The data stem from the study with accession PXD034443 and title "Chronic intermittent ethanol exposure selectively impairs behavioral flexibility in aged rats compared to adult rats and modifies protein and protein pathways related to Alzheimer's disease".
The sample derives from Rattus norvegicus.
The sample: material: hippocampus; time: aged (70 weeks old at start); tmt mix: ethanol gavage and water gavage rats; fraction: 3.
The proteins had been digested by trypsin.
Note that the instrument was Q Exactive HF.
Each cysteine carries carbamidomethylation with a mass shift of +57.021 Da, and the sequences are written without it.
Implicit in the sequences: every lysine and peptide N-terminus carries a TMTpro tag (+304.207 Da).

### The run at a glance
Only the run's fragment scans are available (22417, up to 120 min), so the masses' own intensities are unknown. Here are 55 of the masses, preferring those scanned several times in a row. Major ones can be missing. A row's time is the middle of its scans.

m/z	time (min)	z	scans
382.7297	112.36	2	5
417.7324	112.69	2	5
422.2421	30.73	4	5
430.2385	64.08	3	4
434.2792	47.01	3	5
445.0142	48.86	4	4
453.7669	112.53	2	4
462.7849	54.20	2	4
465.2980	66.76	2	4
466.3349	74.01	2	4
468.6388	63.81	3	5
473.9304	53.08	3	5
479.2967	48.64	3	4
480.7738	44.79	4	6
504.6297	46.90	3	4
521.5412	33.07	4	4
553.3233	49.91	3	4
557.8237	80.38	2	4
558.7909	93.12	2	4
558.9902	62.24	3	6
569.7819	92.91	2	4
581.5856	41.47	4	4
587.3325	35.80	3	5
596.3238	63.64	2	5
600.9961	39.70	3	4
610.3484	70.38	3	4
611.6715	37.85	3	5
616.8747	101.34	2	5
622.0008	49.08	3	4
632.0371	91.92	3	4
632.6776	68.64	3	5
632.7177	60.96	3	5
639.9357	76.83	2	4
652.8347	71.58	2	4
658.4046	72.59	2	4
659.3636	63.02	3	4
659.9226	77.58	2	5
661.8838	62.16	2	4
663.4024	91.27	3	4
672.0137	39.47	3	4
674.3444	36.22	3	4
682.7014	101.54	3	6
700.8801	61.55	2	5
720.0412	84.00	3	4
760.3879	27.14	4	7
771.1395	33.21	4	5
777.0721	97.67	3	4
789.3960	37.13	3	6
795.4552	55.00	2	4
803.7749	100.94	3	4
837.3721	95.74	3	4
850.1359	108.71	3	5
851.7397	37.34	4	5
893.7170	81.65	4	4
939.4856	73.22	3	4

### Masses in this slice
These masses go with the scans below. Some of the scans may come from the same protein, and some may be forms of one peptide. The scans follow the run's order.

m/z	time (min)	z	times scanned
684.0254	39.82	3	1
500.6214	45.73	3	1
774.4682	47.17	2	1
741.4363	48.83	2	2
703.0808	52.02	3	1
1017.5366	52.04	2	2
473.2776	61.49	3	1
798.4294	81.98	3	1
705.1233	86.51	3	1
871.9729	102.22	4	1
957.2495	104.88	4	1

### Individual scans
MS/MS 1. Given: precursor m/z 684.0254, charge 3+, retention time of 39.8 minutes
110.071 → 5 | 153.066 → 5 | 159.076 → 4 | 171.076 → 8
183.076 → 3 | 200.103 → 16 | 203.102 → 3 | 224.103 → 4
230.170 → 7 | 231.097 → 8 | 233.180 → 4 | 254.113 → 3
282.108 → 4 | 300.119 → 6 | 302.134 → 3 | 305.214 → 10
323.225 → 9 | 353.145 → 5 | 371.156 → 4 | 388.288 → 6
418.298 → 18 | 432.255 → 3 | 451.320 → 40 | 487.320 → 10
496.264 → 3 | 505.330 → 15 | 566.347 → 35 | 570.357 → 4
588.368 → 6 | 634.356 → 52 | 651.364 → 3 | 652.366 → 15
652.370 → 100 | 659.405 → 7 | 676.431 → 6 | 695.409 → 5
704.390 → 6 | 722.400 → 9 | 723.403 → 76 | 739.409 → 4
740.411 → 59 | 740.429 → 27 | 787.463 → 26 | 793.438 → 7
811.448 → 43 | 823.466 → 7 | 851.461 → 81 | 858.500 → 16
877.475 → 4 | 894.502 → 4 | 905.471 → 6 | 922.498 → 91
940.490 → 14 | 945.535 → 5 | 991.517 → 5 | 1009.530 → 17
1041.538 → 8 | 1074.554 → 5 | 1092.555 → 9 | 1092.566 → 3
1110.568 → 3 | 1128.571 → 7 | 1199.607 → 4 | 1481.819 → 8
Peak assignments: 159.076: internal AS, 200.103: internal AQ, 203.102: internal TE-CO, 231.097: internal TE, 302.134: internal TEA, 305.214: tag ion, 418.298: b1, 451.320: y1, 487.320: b2-H2O, 505.330: b2, 566.347: y2, 588.368: b3-CH4SO, 634.356: b3-H2O, 652.366: b3, 659.405: b4-CH4SO, 695.409: a4, 722.400: y4-H2O, 723.403: b4, 740.411: y4, 787.463: b5-CH4SO, 793.438: y5-H2O, 811.448: y5, 823.466: a5, 851.461: b5, 858.500: b6-CH4SO, 894.502: a6, 905.471: b6-NH3, 922.498: b6, 940.490: y6, 945.535: b7-CH4SO, 991.517: b7-H2O, 1009.530: b7, 1041.538: y7, 1092.566: b8-H2O, 1110.568: b8, 1128.571: y8, 1199.607: y9
Match: LSM[Oxidation]AQASTEASSDK
Reliability: 0.99
From: Protein-arginine deiminase type-2 (Padi2, P20717)

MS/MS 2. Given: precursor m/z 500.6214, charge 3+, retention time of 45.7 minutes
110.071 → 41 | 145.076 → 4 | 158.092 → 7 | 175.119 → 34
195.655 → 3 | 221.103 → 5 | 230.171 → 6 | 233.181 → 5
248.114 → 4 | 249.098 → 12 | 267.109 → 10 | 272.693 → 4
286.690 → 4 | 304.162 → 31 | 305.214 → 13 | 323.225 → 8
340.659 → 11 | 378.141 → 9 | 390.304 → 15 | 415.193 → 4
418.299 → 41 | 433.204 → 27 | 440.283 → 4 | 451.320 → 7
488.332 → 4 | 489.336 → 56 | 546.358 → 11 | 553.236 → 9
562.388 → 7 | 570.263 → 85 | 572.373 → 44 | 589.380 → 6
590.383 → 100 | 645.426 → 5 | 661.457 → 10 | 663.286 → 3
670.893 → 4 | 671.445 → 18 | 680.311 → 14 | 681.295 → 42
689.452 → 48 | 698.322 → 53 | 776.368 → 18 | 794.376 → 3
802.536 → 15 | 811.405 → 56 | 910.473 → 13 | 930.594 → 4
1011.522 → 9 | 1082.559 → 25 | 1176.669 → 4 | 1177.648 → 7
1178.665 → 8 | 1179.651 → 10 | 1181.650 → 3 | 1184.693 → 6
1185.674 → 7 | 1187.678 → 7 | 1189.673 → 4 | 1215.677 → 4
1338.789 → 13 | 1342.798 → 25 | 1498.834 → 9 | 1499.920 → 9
Peak assignments: 110.071: immonium H, 158.092: y1-NH3, 175.119: y1, 249.098: internal HE-H2O, 267.109: internal HE, 304.162: y2, 305.214: tag ion, 340.659: y5-H2O++, 390.304: a1, 415.193: y3-H2O, 418.299: b1, 433.204: y3, 489.336: b2, 553.236: y4-NH3, 562.388: a3, 570.263: y4, 572.373: b3-H2O, 590.383: b3, 661.457: a4, 671.445: b4-H2O, 680.311: y5-H2O, 681.295: y5-NH3, 689.452: b4, 698.322: y5, 794.376: y6-NH3, 802.536: b5, 811.405: y6, 910.473: y7, 930.594: b6, 1011.522: y8, 1082.559: y9
Match: IATVLQHEER
Reliability: 0.99
From: GATOR complex protein NPRL3 (Nprl3, A0A8I6AV56)

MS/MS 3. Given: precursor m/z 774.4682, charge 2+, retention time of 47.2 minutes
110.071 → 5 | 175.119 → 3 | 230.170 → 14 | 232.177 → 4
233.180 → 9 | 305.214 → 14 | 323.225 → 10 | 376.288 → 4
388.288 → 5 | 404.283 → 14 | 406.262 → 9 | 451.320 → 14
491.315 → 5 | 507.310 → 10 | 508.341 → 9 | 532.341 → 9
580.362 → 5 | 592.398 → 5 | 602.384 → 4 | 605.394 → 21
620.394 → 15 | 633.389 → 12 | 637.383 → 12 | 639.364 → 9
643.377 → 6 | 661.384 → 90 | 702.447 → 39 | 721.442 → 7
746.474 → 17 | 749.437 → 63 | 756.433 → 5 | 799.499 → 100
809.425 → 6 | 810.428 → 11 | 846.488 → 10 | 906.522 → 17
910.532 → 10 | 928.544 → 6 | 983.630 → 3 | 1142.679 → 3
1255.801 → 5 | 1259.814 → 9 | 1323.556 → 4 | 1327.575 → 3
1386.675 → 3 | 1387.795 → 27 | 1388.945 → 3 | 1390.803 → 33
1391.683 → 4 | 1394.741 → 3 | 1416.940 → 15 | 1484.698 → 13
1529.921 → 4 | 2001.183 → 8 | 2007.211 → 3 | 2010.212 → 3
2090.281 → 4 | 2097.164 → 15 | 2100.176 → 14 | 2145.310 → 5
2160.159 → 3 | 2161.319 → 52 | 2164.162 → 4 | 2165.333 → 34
Peak assignments: 305.214: tag ion, 406.262: b1, 451.320: y1, 491.315: y2-NH3, 507.310: b2, 508.341: y2, 592.398: a3, 602.384: b3-H2O, 605.394: y3, 620.394: b3, 702.447: y4, 721.442: a4, 749.437: b4, 799.499: y5, 846.488: b5, 910.532: y6-H2O, 928.544: y6, 1142.679: y8
Match: TTIEPPPGK
Reliability: 0.99
From: Echinoderm microtubule-associated protein-like 4 (Eml4, A0A0G2K2Z0)

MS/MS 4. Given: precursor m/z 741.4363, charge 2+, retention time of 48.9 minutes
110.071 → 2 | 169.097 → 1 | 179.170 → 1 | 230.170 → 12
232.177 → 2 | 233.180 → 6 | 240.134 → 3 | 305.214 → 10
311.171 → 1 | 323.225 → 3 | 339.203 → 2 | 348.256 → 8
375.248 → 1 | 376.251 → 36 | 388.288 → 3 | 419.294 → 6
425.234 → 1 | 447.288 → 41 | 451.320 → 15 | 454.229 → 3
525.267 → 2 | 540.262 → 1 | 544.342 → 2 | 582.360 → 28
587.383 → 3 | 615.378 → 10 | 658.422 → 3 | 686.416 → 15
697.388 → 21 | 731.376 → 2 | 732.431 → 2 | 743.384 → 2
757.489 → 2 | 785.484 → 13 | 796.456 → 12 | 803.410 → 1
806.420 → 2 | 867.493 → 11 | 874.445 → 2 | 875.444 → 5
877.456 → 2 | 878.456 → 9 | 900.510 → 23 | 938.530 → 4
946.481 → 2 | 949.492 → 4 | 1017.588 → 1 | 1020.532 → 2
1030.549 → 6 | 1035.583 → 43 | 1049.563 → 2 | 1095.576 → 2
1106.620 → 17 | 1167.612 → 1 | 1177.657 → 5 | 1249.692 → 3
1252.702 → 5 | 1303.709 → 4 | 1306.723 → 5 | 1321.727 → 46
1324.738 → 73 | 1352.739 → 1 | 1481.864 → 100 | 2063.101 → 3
Peak assignments: 169.097: internal AP, 240.134: internal APA, 305.214: tag ion, 311.171: internal APAA, 339.203: internal PAAV, 348.256: a1, 376.251: b1, 419.294: a2, 447.288: b2, 451.320: y1, 454.229: internal PAAVD, 544.342: b3, 582.360: y2, 587.383: a4, 615.378: b4, 658.422: a5, 686.416: b5, 697.388: y3, 732.431: prec-H2O++, 757.489: a6, 785.484: b6, 796.456: y4, 867.493: y5, 900.510: b7, 938.530: y6, 1035.583: y7, 1106.620: y8, 1481.864: prec
Match: AAPAAVDMK
Reliability: 0.99
From: 5'-nucleotidase domain containing 3 (Nt5dc3, D3ZAI6)

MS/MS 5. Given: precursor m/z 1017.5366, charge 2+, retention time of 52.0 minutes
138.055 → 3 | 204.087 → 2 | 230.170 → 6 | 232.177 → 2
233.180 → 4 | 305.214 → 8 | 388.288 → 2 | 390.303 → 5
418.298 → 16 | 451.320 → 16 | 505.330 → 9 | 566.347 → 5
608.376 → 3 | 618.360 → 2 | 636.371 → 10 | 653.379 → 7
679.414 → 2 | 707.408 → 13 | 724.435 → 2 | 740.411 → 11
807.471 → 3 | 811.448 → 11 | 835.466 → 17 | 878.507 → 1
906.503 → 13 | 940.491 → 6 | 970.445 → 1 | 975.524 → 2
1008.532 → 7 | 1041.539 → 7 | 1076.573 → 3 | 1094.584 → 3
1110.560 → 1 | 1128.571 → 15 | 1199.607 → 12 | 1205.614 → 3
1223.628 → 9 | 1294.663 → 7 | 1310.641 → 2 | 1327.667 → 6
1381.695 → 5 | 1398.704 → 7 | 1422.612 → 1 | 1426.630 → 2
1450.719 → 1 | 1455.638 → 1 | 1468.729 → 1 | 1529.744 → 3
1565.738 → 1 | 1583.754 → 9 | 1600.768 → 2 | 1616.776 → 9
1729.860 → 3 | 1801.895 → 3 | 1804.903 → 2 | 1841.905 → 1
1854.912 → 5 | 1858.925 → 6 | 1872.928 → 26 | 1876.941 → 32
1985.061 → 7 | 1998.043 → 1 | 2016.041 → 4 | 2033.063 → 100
Relative to scan 1, this peptide measures about 16.00 Da lighter. Shared peaks include scan 1's y1, y2, y4, y5, y6, y7, y8 and y9. Moved by the same mass: that scan's b3 to 636.371, b4 to 707.408, b5 to 835.466, b6 to 906.503, b8 to 1094.584.
Peak assignments: 305.214: tag ion, 390.303: a1, 418.298: b1, 451.320: y1, 505.330: b2, 566.347: y2, 608.376: a3, 618.360: b3-H2O, 636.371: b3, 653.379: y3, 679.414: a4, 707.408: b4, 740.411: y4, 807.471: a5, 811.448: y5, 835.466: b5, 878.507: a6, 906.503: b6, 940.491: y6, 975.524: b7-H2O, 1008.532: prec-H2O++, 1041.539: y7, 1076.573: b8-H2O, 1094.584: b8, 1110.560: y8-H2O, 1128.571: y8, 1199.607: y9, 1205.614: b9-H2O, 1223.628: b9, 1294.663: b10, 1310.641: y10-NH3, 1327.667: y10, 1381.695: b11, 1398.704: y11, 1450.719: b12-H2O, 1468.729: b12, 1529.744: y12, 1565.738: b13-H2O, 1583.754: b13, 1616.776: y13
Match: LSMAQASTEASSDK
Reliability: 0.99
From: Protein-arginine deiminase type-2 (Padi2, P20717)

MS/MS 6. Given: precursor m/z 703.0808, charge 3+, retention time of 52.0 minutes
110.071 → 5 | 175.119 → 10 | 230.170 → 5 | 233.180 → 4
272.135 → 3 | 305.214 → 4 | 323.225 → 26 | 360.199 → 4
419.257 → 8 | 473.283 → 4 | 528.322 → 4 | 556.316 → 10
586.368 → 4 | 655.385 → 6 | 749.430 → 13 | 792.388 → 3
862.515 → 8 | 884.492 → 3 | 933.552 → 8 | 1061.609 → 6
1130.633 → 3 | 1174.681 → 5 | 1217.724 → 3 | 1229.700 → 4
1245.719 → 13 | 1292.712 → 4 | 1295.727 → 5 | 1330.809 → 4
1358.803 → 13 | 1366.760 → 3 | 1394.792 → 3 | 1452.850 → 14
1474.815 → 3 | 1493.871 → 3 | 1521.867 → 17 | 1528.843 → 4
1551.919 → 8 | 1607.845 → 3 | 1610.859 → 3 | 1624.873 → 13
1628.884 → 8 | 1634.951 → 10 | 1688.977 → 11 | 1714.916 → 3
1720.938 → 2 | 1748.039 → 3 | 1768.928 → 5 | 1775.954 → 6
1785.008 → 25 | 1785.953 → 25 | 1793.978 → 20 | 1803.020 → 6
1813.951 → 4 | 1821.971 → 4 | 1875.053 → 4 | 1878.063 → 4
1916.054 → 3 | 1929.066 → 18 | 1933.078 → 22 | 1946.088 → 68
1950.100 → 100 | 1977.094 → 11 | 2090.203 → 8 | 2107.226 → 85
Peak assignments: none
Match: not identified

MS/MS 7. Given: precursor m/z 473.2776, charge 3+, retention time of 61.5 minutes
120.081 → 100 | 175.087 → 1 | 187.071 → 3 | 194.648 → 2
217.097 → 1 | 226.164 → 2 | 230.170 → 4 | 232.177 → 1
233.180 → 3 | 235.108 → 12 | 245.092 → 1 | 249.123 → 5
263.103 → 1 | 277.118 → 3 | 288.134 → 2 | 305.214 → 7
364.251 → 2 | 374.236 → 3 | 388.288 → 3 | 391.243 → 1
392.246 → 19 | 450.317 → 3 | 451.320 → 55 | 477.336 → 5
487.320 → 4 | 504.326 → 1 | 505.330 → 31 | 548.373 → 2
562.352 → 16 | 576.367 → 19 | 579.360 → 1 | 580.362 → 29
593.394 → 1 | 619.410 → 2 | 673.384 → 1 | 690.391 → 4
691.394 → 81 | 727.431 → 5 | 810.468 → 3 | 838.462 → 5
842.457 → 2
Peak assignments: 120.081: immonium F, 187.071: internal AD, 226.164: y1++, 235.108: internal DF-CO, 249.123: internal FE-CO, 263.103: internal DF, 277.118: internal FE, 305.214: tag ion, 364.251: a1, 392.246: b1, 451.320: y1, 477.336: a2, 487.320: b2-H2O, 505.330: b2, 548.373: a3, 562.352: y2-H2O, 576.367: b3, 580.362: y2, 673.384: b4-H2O, 691.394: b4, 727.431: y3, 810.468: a5, 838.462: b5, 842.457: y4
Match: SLADFEK
Reliability: 0.99
From: 26S proteasome non-ATPase regulatory subunit 11 (Psmd11, F1LMZ8)

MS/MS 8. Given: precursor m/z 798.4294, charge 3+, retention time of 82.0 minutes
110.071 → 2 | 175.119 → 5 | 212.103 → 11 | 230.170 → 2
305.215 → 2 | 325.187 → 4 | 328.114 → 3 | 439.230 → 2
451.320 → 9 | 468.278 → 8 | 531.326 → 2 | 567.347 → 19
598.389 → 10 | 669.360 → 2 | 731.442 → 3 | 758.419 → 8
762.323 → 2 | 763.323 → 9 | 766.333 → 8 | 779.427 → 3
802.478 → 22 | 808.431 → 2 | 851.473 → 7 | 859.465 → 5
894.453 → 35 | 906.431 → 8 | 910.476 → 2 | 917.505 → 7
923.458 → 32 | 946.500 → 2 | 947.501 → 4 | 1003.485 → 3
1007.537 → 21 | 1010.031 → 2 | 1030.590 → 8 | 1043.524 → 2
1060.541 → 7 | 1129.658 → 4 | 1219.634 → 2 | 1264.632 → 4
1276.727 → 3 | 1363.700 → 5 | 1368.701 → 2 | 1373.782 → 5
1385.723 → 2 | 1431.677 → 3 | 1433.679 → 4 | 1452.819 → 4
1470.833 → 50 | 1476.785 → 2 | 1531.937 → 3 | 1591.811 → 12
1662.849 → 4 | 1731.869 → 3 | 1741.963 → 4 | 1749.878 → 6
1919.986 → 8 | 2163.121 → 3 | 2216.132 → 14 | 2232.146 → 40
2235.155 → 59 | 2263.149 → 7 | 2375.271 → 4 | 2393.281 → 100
Peak assignments: 175.119: y1, 305.215: tag ion, 531.326: y5, 669.360: internal PPFVLD, 731.442: y7, 802.478: y8, 808.431: b4, 906.431: b5-NH3, 917.505: y9, 923.458: b5, 1003.485: b6-NH3, 1010.031: b16++, 1030.590: y10, 1129.658: y11, 1264.632: b8, 1276.727: y12, 1363.700: b9, 1373.782: y13, 1452.819: y14-H2O, 1470.833: y14, 1476.785: b10, 1591.811: b11, 1662.849: b12, 1731.869: b13-H2O, 1741.963: y16, 1749.878: b13, 1919.986: b15, 2393.281: prec
Match: SMERDPPFVLDASLGVISR
Reliability: 0.99
From: Phosphatidylinositol-3,5-bisphosphate 3-phosphatase MTMR2 (Mtmr2, A6JN73)

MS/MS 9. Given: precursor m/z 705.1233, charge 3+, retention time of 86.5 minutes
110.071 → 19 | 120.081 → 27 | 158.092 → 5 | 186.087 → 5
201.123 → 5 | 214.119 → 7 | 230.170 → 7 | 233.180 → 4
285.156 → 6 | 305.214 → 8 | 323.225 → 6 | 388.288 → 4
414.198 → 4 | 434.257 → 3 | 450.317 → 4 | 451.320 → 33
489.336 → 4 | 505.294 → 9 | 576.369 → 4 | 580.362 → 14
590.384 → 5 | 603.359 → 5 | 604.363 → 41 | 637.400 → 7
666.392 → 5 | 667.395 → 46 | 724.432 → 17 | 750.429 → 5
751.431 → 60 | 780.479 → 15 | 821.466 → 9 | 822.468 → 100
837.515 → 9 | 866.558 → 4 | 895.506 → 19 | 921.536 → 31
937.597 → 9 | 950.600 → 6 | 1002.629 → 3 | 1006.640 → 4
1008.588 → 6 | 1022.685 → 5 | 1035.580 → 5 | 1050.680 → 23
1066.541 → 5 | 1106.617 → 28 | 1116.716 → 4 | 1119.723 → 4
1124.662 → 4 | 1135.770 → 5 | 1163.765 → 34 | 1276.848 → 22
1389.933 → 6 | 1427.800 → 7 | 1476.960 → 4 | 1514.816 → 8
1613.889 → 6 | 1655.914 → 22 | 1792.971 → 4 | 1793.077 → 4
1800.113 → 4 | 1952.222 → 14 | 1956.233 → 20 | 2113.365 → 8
Peak assignments: 305.214: tag ion, 451.320: y1, 637.400: y2, 724.432: y3, 837.515: y4, 866.558: b2, 937.597: b3, 950.600: y5, 1022.685: a4, 1050.680: b4, 1135.770: a5, 1163.765: b5, 1276.848: b6, 1389.933: b7, 1476.960: b8, 2113.365: prec
Match: KEALLLLSWK
Reliability: 0.98
From: dipeptidyl-peptidase IV (Dpp9, A0A8I6GBE0)
Further peaks fit a co-eluting peptide: EAVFAVNALDISEK, charge 3, m/z 705.40; its peaks: 505.294: b2, 580.362: y2, 604.363: b3, 667.395: y3, 751.431: b4, 780.479: y4, 822.468: b5, 895.506: y5, 921.536: b6, 1008.588: y6, 1035.580: b7, 1106.617: b8

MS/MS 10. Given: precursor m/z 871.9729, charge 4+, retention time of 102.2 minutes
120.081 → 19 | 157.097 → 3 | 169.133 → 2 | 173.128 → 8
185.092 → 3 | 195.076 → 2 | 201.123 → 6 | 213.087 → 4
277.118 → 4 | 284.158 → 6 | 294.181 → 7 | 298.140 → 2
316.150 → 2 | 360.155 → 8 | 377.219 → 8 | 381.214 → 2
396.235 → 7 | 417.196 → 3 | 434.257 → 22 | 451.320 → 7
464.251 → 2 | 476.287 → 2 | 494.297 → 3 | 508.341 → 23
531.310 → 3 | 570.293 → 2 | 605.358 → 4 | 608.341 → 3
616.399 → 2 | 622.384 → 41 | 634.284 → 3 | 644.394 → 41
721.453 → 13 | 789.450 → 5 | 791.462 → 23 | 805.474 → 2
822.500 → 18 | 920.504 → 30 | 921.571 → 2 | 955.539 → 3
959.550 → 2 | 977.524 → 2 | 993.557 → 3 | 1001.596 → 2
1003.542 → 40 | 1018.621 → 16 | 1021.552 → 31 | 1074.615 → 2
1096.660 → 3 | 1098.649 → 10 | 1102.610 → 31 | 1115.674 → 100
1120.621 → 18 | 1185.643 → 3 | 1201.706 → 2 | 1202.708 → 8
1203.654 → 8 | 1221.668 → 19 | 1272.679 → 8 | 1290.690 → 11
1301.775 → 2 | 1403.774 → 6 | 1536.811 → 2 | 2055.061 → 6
Peak assignments: 120.081: immonium F, 157.097: internal SP-CO, 173.128: internal TV-CO, 185.092: internal SP, 201.123: internal TV, 277.118: internal FE, 294.181: internal PPV, 298.140: internal SLD-H2O, 316.150: internal SLD, 381.214: internal VSPP, 417.196: internal TSLD, 434.257: b1, 451.320: y1, 494.297: internal PPVTV, 508.341: y2, 531.310: b2, 605.358: y3-NH3, 608.341: internal PPVTVN, 616.399: a3, 622.384: y3, 644.394: b3, 721.453: y4, 791.462: b4, 805.474: y5-NH3, 822.500: y5, 920.504: b5, 921.571: y6, 993.557: a6, 1001.596: y7-NH3, 1003.542: b6-H2O, 1018.621: y7, 1021.552: b6, 1098.649: y8-NH3, 1102.610: b7-H2O, 1115.674: y8, 1120.621: b7, 1202.708: y9, 1203.654: b8-H2O, 1221.668: b8, 1290.690: b9-H2O, 1301.775: y10, 1403.774: b10-H2O, 1536.811: b11, 2055.061: b16
Match: EPLFETVTSLDSFGNLEVSPPVTVNGK
Reliability: 0.99
From: Protein-arginine deiminase type-2 (Padi2, P20717)

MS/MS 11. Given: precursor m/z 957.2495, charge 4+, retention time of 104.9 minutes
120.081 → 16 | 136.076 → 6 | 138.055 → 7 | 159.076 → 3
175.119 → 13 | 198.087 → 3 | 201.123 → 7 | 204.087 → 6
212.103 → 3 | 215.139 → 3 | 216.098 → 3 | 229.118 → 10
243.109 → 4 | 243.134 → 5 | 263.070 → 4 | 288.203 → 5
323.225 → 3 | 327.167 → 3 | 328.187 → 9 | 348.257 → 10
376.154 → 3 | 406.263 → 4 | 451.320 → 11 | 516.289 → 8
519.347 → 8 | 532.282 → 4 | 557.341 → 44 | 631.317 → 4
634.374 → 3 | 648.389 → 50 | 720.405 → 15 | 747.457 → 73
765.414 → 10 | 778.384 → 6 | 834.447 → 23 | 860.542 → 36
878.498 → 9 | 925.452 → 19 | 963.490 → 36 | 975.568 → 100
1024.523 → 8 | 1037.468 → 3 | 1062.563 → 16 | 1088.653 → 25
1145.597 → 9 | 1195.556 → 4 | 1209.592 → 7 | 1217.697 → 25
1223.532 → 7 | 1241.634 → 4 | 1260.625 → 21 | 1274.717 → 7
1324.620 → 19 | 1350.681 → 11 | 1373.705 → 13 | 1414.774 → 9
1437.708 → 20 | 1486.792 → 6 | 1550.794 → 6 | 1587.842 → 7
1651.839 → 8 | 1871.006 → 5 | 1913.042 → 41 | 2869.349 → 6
Peak assignments: 136.076: immonium Y, 159.076: internal GT, 175.119: y1, 198.087: internal TN-H2O, 201.123: internal EV-CO, 215.139: internal LT, 216.098: internal TN, 229.118: internal EV, 243.109: internal NQ, 243.134: internal LE, 263.070: internal DM[Oxidation], 288.203: y2, 328.187: internal VLD, 376.154: internal LDM[Oxidation], 406.263: b1, 519.347: b2, 557.341: y5, 648.389: b3, 720.405: y6, 747.457: b4, 834.447: y7, 860.542: b5, 963.490: y8, 975.568: b6, 1062.563: y9, 1088.653: b7, 1145.597: y10-CH4SO, 1209.592: y10, 1217.697: b8, 1260.625: y11-CH4SO, 1274.717: b9, 1324.620: y11, 1373.705: y12-CH4SO, 1414.774: b11-H2O, 1437.708: y12, 1486.792: y13-CH4SO, 1550.794: y13, 1587.842: y14-CH4SO, 1651.839: y14, 1871.006: b15-H2O
Match: TLEVLDLEGTGLTNQSAQTLLDM[Oxidation]VENYPTALR
Reliability: 0.99
From: Leucine-rich repeat-containing protein 73 (Lrrc73, Q587K4)

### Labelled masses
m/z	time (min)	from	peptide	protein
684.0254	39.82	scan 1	LSM[Oxidation]AQASTEASSDK	Padi2
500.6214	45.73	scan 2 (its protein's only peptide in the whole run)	IATVLQHEER	Nprl3 (rests on one peptide)
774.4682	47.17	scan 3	TTIEPPPGK	Eml4
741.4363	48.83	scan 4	AAPAAVDMK	Nt5dc3
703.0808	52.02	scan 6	unlabelled	-
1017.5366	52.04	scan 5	LSMAQASTEASSDK	Padi2
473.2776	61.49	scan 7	SLADFEK	Psmd11
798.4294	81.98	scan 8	SMERDPPFVLDASLGVISR	Mtmr2
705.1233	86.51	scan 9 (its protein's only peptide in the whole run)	KEALLLLSWK	Dpp9 (rests on one peptide)
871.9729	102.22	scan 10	EPLFETVTSLDSFGNLEVSPPVTVNGK	Padi2
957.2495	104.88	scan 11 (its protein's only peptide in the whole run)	TLEVLDLEGTGLTNQSAQTLLDM[Oxidation]VENYPTALR	Lrrc73 (rests on one peptide)

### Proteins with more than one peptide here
- Scans 1, 5 and 10: 2 peptides of Protein-arginine deiminase type-2 (Padi2, P20717). These scans cover residues 79-92 and 396-422 of its 665 residues.